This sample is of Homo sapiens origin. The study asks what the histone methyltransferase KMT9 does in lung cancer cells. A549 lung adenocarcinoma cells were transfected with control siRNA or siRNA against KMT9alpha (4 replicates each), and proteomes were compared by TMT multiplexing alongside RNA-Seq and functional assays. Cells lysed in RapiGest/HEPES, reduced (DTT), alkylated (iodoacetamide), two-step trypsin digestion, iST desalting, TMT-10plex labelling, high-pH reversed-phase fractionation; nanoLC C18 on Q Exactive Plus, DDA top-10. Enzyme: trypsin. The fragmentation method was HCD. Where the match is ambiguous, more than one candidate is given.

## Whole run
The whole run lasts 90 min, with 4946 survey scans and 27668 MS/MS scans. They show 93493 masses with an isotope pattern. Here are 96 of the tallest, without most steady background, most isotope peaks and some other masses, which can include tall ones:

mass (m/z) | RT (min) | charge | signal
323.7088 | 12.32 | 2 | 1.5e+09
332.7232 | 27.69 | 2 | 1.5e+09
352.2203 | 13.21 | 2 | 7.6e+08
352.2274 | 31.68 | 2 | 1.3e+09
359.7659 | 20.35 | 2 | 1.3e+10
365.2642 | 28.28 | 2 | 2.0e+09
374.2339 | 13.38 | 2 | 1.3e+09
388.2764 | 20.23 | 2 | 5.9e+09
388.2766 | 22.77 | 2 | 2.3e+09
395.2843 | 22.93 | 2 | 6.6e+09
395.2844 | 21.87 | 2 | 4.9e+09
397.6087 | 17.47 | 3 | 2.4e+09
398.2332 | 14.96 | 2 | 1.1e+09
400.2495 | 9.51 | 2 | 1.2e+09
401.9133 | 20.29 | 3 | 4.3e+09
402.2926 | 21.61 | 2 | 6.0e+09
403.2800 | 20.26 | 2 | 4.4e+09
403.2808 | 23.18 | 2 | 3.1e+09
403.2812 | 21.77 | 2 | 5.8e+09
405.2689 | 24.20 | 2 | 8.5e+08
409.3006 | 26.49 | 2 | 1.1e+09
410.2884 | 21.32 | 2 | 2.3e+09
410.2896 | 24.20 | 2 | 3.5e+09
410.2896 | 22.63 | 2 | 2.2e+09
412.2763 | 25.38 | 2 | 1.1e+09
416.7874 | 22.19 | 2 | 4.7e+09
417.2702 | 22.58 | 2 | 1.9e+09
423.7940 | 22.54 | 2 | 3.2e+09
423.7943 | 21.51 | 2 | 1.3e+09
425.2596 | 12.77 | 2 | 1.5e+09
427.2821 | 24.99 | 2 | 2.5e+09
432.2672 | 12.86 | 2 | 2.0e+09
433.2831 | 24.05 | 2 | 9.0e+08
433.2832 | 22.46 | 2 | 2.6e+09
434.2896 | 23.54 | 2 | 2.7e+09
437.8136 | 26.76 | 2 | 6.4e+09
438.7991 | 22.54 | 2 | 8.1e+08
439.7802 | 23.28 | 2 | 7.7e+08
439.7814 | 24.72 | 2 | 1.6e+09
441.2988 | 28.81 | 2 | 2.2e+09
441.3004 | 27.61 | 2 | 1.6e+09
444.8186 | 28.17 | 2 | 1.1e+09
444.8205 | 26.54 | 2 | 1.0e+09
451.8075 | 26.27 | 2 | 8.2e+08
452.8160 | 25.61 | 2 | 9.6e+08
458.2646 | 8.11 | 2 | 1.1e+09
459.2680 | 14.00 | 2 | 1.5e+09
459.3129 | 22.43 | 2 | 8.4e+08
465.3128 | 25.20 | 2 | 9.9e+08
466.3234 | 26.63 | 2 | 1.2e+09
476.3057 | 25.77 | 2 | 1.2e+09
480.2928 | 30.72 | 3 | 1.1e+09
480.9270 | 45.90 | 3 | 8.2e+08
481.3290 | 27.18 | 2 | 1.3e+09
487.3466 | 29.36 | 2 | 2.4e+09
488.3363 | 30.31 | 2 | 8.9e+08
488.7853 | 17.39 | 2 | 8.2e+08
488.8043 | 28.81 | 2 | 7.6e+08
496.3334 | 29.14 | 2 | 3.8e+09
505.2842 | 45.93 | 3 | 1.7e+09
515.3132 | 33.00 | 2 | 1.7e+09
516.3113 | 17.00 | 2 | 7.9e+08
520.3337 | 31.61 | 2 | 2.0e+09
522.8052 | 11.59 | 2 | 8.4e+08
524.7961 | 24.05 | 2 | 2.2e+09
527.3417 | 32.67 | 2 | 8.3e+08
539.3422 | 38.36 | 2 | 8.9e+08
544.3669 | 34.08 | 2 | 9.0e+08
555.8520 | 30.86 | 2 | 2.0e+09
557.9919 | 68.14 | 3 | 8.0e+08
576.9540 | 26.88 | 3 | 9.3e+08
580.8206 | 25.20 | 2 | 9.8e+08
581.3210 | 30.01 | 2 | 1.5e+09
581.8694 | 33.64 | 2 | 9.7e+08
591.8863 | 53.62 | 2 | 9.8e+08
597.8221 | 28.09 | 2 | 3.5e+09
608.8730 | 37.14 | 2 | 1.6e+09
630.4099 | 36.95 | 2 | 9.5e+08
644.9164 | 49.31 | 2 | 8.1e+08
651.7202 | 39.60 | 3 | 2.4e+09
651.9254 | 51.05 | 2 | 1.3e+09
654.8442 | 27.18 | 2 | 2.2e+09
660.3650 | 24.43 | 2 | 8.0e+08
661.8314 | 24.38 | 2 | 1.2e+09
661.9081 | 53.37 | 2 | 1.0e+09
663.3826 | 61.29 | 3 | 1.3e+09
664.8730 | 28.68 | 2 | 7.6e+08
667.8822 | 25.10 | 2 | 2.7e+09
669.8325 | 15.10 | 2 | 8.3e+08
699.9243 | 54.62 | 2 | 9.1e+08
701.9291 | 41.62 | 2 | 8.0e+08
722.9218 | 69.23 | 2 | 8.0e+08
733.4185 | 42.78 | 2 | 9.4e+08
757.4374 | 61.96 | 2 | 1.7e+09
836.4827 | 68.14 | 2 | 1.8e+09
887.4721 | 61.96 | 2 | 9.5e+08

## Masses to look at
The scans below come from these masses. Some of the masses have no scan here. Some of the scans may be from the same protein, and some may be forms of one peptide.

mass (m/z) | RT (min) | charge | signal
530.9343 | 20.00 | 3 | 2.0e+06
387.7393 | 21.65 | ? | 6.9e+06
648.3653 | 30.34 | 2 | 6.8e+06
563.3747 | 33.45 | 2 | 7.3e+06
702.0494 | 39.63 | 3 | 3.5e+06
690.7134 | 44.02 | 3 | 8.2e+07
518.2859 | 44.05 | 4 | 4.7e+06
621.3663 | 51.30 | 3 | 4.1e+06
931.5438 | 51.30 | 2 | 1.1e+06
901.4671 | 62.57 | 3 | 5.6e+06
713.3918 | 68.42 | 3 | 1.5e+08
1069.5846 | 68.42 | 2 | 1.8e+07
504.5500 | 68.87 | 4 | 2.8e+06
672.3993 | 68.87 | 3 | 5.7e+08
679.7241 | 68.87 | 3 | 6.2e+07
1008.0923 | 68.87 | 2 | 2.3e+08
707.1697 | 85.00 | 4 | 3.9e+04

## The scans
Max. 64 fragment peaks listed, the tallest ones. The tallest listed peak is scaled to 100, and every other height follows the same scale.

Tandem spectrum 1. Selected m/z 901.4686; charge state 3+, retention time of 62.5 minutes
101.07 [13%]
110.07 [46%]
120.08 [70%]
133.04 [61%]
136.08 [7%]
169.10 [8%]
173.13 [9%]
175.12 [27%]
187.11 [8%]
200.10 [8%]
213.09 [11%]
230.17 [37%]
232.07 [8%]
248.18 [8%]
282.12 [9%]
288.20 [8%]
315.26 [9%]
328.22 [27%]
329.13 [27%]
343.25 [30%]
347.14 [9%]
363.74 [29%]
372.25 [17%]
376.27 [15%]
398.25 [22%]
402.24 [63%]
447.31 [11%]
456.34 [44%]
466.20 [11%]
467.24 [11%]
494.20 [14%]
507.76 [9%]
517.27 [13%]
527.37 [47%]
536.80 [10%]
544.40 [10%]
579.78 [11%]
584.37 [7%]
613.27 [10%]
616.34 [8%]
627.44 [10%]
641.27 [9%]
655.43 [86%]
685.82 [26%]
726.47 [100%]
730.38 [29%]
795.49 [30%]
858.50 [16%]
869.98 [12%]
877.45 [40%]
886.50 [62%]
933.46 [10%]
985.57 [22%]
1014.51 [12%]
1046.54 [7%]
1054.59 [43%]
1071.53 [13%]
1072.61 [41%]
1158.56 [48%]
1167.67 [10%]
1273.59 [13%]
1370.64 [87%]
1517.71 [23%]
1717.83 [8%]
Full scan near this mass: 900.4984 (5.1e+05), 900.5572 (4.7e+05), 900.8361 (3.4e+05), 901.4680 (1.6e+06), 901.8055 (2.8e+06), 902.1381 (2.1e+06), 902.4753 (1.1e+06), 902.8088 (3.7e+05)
Peaks accounted for:
726.47 b5
1370.64 y12
655.43 b4
120.08 imm(F)
402.24 y3
886.50 b6
133.04 imm(C(cam))
1158.56 y10
527.37 b3
110.07 imm(H)
456.34 b2
1054.59 b8-H2O
1072.61 b8
877.45 y7
230.17 intact tag
343.25 b1
730.38 y6
175.12 y1
329.13 internal C(cam)VS-H2O
685.82 y12^2
1517.71 y13
985.57 b7
858.50 a6
494.20 internal PDSGH
1273.59 y11
101.07 imm(Q)
1071.53 y9
517.27 y4
1014.51 y8
213.09 internal PD
579.78 y10^2
1167.67 b9-H2O
627.44 a4
507.76 y8^2
347.14 internal C(cam)VS
315.26 a1
641.27 internal PDSGHF
282.12 internal SGH
616.34 y5
1717.83 y15
232.07 internal AC(cam)
200.10 internal AQ
169.10 internal VS-H2O
288.20 y2
187.11 internal VS
Suggested sequence: (tmt)-LIAQAC(cam)VSIFPDSGHFNVDNIR, probability 0.99

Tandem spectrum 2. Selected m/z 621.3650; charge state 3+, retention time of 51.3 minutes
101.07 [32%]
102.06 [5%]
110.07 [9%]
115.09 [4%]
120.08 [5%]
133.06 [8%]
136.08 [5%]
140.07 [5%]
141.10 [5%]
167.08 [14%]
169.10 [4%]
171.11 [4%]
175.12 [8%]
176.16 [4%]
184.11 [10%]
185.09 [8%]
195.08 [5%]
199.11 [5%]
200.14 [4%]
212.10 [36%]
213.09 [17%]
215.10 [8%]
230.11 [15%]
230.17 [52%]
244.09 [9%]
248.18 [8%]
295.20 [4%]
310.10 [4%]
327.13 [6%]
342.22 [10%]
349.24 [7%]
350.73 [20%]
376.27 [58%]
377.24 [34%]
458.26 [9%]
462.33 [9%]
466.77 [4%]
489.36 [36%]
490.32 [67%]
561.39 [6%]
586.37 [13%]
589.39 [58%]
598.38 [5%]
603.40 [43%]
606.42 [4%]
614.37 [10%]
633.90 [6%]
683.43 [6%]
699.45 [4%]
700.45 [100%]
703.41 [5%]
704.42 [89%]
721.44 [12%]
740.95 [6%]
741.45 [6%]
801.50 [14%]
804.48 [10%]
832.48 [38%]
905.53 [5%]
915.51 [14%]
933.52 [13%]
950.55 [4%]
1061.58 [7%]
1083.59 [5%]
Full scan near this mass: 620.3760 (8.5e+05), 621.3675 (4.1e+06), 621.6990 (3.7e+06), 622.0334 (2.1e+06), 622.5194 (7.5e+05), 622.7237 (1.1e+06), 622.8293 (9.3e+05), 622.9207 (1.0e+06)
Peaks accounted for:
700.45 y4
704.42 b4
490.32 b2
589.39 b3
376.27 y1
230.17 intact tag
603.40 y3
832.48 b5
489.36 y2
212.10 internal PN
377.24 b1
101.07 imm(Q)
350.73 y4^2
230.11 internal QT
801.50 y5
915.51 b6-H2O
933.52 b6
586.37 y3-NH3
184.11 internal PN-CO
342.22 y4-NH3^2
804.48 a5
462.33 a2
458.26 y10^3
244.09 internal DQ
215.10 internal VD
1061.58 b7
349.24 a1
561.39 a3
683.43 y4-NH3
120.08 imm(F)
199.11 internal TP
905.53 a6
171.11 internal TP-CO
Suggested sequence: (tmt)-FIVDQTQTPNLK(tmt), probability 0.99

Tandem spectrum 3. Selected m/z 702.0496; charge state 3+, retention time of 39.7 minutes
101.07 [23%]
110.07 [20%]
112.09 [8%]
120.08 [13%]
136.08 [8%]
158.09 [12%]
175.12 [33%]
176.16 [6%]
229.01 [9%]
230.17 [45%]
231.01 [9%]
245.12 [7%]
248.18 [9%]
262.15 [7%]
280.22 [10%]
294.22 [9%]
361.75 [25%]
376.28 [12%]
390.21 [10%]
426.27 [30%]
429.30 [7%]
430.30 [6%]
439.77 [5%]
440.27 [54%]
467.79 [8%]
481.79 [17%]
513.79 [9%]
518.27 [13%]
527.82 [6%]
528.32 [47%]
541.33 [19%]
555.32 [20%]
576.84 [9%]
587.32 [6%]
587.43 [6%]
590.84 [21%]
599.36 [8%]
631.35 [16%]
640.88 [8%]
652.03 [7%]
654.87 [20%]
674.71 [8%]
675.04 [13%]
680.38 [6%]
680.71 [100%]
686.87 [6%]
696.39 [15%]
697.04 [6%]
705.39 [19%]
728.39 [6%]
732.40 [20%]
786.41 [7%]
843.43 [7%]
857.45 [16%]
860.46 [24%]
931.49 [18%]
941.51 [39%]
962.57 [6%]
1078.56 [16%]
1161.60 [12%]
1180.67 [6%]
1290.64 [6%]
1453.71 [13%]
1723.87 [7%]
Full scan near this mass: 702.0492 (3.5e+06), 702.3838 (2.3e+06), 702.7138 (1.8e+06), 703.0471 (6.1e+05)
Peaks accounted for:
680.71 p-CH4SO^3
440.27 b3^2
230.17 intact tag
175.12 y1
860.46 y7
101.07 imm(Q)
732.40 y6
931.49 y8
1078.56 y9
631.35 y5
1453.71 y12-CH4SO
518.27 y4
120.08 imm(F)
1161.60 y10-CH4SO
158.09 y1-NH3
390.21 y3
513.79 b4^2
294.22 b1^2
136.08 imm(Y)
112.09 imm(R-NH3)
262.15 y2
843.43 y7-NH3
245.12 y2-NH3
1290.64 y11-CH4SO
686.87 b7^2
728.39 b8-H2O^2
962.57 b4-CH4SO
587.32 b5^2
587.43 b1
1180.67 b6-CH4SO
Suggested sequence: (tmt)-K(tmt)YEM(ox)FAQTLQQSR, probability 0.99

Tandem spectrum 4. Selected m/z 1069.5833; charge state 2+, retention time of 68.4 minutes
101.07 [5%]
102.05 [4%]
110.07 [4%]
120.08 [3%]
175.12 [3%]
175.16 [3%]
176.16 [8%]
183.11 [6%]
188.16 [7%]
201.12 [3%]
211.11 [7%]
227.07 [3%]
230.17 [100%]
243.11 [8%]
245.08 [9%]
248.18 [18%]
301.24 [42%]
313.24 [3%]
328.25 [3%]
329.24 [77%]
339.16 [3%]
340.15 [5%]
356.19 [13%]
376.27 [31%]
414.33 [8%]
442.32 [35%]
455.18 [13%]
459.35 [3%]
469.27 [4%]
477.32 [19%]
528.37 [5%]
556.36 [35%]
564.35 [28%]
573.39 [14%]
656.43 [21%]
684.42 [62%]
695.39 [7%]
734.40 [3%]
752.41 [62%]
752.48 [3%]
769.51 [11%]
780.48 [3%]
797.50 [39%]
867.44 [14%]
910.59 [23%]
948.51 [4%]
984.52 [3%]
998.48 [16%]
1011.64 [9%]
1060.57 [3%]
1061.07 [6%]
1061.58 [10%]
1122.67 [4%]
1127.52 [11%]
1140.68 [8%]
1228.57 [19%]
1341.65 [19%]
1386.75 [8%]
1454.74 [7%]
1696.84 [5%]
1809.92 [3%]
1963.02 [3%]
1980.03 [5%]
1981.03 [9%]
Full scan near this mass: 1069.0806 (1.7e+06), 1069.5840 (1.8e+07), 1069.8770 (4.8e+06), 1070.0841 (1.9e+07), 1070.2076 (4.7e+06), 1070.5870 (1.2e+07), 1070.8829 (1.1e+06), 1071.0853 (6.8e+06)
Peaks accounted for:
230.17 intact tag
329.24 b1
684.42 b4
752.41 y5
301.24 a1
797.50 b5
442.32 b2
556.36 b3
376.27 y1
564.35 y3
910.59 b6
656.43 a4
1341.65 y10
477.32 y2
1228.57 y9
998.48 y7
867.44 y6
356.19 internal INQ
769.51 a5
1127.52 y8
1061.58 p-NH3^2 iso1
1011.64 b7
1140.68 b8
414.33 a2
243.11 internal NQ
1386.75 b10
695.39 y4
1454.74 y11
1061.07 p-NH3^2
101.07 imm(Q)
528.37 a3
1696.84 y13
1122.67 b8-H2O
102.05 imm(E)
469.27 internal INQI
1809.92 y14
780.48 b5-NH3
1060.57 p-H2O^2
734.40 y5-H2O
Suggested sequence: (tmt)-VINQILTEMDGMSTK(tmt), probability 0.99

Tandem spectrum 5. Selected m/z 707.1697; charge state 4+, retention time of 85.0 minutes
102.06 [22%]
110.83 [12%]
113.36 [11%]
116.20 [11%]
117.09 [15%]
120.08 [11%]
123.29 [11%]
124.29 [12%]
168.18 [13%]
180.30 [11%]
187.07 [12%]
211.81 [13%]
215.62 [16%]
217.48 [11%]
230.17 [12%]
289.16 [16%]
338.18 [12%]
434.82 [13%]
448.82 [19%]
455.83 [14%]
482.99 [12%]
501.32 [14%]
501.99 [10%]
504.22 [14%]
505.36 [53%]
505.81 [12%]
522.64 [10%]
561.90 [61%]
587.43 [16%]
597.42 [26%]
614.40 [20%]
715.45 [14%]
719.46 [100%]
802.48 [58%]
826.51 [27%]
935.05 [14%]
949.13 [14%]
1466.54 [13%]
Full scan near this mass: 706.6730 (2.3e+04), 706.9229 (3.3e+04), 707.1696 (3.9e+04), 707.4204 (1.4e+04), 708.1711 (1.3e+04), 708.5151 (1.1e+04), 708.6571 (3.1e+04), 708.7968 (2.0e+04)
Peaks accounted for: none
Suggested sequence: no reliable match

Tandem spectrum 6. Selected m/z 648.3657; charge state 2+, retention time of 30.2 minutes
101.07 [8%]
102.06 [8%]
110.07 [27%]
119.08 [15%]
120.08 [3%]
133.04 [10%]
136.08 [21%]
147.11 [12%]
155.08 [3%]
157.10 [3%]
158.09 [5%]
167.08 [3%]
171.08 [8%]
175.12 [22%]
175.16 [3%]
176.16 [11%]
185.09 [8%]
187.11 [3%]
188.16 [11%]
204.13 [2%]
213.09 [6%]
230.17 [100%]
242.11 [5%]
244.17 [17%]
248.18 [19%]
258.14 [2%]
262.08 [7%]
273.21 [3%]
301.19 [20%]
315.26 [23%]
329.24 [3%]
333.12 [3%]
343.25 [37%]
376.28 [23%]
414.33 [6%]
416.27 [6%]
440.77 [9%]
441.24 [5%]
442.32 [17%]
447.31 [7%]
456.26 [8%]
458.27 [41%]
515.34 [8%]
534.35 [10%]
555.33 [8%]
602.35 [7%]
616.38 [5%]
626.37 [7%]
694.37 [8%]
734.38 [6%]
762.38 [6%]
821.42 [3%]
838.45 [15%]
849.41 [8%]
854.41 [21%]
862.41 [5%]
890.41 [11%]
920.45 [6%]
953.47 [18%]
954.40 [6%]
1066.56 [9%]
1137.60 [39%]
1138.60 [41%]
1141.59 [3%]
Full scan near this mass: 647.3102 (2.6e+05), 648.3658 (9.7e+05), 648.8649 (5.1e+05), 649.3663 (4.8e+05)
Peaks accounted for:
230.17 intact tag
343.25 b1
376.28 y1
315.26 a1
854.41 y5
953.47 y6
442.32 b2
534.35 y3
133.04 imm(C(cam))
694.37 y4
849.41 b5
447.31 y2
602.35 b3
762.38 b4
734.38 a4
920.45 b6
414.33 a2
821.42 a5
Suggested sequence: (tmt)-LVC(cam)C(cam)SAK(tmt), probability 0.99

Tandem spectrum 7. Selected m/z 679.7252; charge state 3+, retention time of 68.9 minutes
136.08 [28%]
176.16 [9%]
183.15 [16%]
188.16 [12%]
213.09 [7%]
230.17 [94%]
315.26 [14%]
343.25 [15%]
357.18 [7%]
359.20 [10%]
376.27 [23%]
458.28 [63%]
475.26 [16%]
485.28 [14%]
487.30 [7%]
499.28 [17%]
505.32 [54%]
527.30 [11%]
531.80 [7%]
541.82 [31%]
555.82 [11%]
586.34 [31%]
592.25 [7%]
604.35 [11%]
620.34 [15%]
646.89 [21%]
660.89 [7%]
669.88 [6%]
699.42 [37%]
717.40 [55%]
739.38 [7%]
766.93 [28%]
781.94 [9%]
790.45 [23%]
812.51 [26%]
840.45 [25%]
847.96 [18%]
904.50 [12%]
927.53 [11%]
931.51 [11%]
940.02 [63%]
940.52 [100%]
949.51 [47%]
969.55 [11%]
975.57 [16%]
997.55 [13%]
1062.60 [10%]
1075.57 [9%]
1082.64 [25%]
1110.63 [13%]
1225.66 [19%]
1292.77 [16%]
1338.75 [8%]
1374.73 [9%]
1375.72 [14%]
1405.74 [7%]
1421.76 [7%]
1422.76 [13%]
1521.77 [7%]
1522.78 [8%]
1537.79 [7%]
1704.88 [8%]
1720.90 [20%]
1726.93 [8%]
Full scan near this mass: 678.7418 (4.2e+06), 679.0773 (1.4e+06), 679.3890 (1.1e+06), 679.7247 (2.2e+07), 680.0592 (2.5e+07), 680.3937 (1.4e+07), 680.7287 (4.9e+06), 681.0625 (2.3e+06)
Peaks accounted for: none
Suggested sequence: no confident match

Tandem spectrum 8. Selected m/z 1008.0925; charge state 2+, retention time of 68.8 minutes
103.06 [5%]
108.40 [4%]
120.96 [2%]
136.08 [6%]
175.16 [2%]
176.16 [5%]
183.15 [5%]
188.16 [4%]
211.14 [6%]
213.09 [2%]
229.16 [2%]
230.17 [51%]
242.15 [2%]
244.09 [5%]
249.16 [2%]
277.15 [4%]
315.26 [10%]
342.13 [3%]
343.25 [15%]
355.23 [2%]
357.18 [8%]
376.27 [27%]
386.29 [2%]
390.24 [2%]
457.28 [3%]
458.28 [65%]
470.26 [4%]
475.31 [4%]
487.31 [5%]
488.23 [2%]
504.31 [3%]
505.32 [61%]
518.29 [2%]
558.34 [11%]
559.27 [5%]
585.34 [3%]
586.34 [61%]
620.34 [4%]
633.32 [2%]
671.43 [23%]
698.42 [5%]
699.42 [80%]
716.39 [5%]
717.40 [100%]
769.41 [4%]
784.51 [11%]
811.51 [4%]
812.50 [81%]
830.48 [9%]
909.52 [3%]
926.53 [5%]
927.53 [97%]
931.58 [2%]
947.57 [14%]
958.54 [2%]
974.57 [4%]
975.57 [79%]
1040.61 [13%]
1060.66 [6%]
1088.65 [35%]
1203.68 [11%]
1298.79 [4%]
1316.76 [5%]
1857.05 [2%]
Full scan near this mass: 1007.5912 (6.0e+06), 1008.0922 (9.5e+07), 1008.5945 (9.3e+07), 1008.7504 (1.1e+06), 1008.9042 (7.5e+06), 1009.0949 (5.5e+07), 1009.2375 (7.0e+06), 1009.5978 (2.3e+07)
Peaks accounted for:
717.40 y4
927.53 y6
812.50 b5
699.42 b4
975.57 b6
458.28 b2
505.32 y2
586.34 b3
230.17 intact tag
1088.65 b7
376.27 y1
671.43 a4
343.25 b1
947.57 a6
1040.61 y7
558.34 a3
784.51 a5
1203.68 y8
315.26 a1
830.48 y5
357.18 internal DQL
1060.66 a7
136.08 imm(Y)
211.14 internal IP
183.15 internal IP-CO
1316.76 y9
487.31 y2-H2O
244.09 internal DQ
277.15 internal IY
470.26 internal DQLI
1298.79 b9
620.34 y3
342.13 internal PDE
909.52 y6-H2O
249.16 internal IY-CO
355.23 internal QLI
958.54 b6-NH3
390.24 internal LIY
242.15 internal QL
518.29 internal QLIY
213.09 internal PD
Suggested sequence: (tmt)-LDQLIYIPLPDEK(tmt), probability 0.99

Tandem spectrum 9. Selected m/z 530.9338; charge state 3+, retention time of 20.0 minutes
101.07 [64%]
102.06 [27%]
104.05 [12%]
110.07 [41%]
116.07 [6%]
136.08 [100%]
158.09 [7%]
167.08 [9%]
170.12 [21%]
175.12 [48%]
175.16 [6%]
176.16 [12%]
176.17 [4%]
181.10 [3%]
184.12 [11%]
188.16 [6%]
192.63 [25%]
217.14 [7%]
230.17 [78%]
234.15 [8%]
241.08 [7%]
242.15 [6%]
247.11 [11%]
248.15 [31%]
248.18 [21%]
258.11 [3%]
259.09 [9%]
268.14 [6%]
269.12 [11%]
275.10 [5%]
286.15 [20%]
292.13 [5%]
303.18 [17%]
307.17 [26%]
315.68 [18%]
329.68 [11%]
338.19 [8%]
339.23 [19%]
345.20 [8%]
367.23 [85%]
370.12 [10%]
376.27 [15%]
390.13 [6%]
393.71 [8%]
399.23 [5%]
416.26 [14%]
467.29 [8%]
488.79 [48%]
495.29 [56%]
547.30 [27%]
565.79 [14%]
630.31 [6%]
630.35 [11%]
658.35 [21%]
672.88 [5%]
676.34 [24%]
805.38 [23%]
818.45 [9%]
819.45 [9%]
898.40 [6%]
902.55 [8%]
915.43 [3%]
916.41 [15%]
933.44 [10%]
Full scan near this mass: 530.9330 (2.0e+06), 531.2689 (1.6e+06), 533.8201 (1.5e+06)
Peaks accounted for:
136.08 imm(Y)
367.23 b1
230.17 intact tag
101.07 imm(Q)
495.29 b2
175.12 y1
110.07 imm(H)
248.15 b2^2
547.30 y4
102.06 imm(E)
676.34 y5
805.38 y6
658.35 b3
286.15 y2-NH3
339.23 a1
303.18 y2
916.41 y7-NH3
416.26 y3
104.05 imm(M)
329.68 b3^2
184.12 b1^2
630.35 a3
933.44 y7
259.09 internal EE
467.29 a2
393.71 b4^2
241.08 internal EE-H2O
158.09 y1-NH3
390.13 internal EEM
242.15 internal IQ
399.23 y3-NH3
292.13 internal QY
258.11 internal QE
915.43 y7-H2O
Suggested sequence: (tmt)-HQYQEEMIQR, probability 0.99

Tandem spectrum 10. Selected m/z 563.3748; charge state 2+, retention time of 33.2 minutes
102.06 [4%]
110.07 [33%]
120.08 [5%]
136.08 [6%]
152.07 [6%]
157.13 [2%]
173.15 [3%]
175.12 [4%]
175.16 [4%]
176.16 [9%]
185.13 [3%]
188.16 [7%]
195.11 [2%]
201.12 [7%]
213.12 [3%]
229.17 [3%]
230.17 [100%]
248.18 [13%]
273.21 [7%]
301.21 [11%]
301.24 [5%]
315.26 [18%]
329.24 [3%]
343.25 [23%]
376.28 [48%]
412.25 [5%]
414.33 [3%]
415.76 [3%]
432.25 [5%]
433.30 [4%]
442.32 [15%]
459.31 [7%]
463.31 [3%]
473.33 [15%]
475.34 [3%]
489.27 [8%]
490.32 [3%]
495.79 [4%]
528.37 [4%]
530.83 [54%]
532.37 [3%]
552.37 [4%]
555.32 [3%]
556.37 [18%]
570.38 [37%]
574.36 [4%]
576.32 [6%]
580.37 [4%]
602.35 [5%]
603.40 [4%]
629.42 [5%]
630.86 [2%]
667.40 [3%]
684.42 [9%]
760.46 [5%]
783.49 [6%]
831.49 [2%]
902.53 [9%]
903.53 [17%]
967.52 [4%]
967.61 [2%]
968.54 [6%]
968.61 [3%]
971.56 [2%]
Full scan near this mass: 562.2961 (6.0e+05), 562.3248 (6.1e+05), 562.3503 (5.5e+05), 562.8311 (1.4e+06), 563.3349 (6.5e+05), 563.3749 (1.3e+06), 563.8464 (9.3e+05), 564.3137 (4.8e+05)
Peaks accounted for: none
Suggested sequence: none found

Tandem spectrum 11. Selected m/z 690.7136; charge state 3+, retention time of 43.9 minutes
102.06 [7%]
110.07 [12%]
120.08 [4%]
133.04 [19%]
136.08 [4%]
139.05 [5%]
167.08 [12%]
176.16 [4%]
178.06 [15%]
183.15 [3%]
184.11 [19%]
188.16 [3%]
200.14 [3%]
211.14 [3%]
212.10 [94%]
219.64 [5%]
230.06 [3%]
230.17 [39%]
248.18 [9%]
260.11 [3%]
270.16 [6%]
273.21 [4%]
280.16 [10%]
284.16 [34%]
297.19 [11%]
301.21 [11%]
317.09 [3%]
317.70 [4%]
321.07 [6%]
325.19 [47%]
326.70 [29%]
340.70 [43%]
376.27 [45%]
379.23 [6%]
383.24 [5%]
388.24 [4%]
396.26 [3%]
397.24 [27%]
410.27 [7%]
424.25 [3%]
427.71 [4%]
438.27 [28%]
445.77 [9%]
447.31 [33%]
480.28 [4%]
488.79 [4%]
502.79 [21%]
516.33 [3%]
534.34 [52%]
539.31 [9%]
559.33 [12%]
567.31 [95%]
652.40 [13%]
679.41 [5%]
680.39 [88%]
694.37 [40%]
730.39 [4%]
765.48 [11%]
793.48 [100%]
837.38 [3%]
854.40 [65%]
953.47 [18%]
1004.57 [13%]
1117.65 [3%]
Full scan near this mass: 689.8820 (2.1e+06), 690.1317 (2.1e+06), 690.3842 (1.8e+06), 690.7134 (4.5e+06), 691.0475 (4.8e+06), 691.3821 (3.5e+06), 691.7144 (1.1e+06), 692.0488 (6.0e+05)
Against scan 6, this peptide measures about 774.40 Da heavier. The peaks in common include that scan's y1, y2, y3, y4, y5 and y6. Moved by the same mass: that scan's b1 to 1117.65 (b8 here).
Peaks accounted for:
793.48 b5
567.31 b3
212.10 internal PN
680.39 b4
854.40 y5
534.34 y3
325.19 internal LPN
376.27 y1
340.70 b4^2
694.37 y4
230.17 intact tag
284.16 b3^2
447.31 y2
438.27 b2
397.24 b5^2
502.79 b7^2
133.04 imm(C(cam))
184.11 internal PN-CO
953.47 y6
652.40 a4
1004.57 b7
110.07 imm(H)
559.33 b8^2
765.48 a5
301.21 b1
539.31 a3
445.77 b6^2
102.06 imm(E)
410.27 a2
321.07 internal C(cam)C(cam)
219.64 b2^2
388.24 b5-H2O^2
273.21 a1
427.71 y5^2
1117.65 b8
183.15 internal LP-CO
211.14 internal LP
260.11 internal VC(cam)
424.25 internal PNLV
837.38 y5-NH3
516.33 y3-H2O
Suggested sequence: (tmt)-AHEILPNLVC(cam)C(cam)SAK(tmt), probability 0.99

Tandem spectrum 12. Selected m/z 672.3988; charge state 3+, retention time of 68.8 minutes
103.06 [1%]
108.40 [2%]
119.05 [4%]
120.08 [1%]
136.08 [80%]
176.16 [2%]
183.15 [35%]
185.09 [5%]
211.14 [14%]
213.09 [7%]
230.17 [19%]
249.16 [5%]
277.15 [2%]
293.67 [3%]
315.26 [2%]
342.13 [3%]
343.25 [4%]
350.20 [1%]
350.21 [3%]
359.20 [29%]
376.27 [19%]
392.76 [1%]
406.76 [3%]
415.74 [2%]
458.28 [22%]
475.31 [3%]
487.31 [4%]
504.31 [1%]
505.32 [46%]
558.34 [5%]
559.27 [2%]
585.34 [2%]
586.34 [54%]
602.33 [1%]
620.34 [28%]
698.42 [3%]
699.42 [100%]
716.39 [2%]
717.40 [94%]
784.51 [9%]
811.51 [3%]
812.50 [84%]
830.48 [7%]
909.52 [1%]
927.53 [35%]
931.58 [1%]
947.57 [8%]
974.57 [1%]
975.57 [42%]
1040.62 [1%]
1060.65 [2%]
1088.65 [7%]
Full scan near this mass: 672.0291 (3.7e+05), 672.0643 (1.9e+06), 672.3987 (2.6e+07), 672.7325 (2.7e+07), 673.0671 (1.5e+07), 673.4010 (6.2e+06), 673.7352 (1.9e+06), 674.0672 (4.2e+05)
Same neutral mass as scan 8, in a different charge state and at about the same time. Recurring here: that scan's b7, y1, y2, y3, y4, y5, y6 and y7.
Peaks accounted for:
699.42 b4
717.40 y4
812.50 b5
136.08 imm(Y)
586.34 b3
505.32 y2
975.57 b6
927.53 y6
183.15 internal IP-CO
359.20 y4^2
620.34 y3
458.28 b2
376.27 y1
230.17 intact tag
211.14 internal IP
784.51 a5
947.57 a6
213.09 internal PD
1088.65 b7
830.48 y5
185.09 internal PD-CO
249.16 internal IY-CO
558.34 a3
343.25 b1
487.31 y2-H2O
342.13 internal PDE
315.26 a1
1060.65 a7
415.74 y5^2
277.15 internal IY
602.33 y3-H2O
350.20 y4-H2O^2
909.52 y6-H2O
1040.62 y7
Suggested sequence: (tmt)-LDQLIYIPLPDEK(tmt), probability 0.99

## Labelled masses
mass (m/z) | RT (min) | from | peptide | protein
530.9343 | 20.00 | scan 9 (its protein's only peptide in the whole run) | (tmt)-HQYQEEMIQR | OTUD7B (rests on one peptide)
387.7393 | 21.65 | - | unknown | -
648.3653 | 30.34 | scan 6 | (tmt)-LVC(cam)C(cam)SAK(tmt) | CCT8
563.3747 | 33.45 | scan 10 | unknown | -
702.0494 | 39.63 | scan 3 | (tmt)-K(tmt)YEM(ox)FAQTLQQSR | VCP
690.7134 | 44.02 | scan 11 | (tmt)-AHEILPNLVC(cam)C(cam)SAK(tmt) | CCT8
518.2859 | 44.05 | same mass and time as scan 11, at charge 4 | (tmt)-AHEILPNLVC(cam)C(cam)SAK(tmt) | CCT8
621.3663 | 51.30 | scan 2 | (tmt)-FIVDQTQTPNLK(tmt) | CLASP1
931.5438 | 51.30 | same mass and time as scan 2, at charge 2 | (tmt)-FIVDQTQTPNLK(tmt) | CLASP1
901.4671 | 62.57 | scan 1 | (tmt)-LIAQAC(cam)VSIFPDSGHFNVDNIR | CCT8
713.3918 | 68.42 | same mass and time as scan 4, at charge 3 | (tmt)-VINQILTEMDGMSTK(tmt) | VCP
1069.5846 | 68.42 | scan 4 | (tmt)-VINQILTEMDGMSTK(tmt) | VCP
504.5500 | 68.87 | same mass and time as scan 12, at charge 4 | (tmt)-LDQLIYIPLPDEK(tmt) | VCP
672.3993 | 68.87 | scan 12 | (tmt)-LDQLIYIPLPDEK(tmt) | VCP
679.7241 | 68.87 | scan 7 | unknown | -
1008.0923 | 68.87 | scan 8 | (tmt)-LDQLIYIPLPDEK(tmt) | VCP
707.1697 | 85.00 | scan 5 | unknown | -

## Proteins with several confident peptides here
- Scans 1, 6 and 11: 3 peptides of T-complex protein 1 subunit theta (CCT8, P50990). These scans cover residues 139-152 and 182-203 of its 548 residues.
- Scans 3, 4, 8 and 12: 3 peptides of Transitional endoplasmic reticulum ATPase (VCP, P55072). These scans cover residues 600-614, 639-651 and 754-766 of its 806 residues.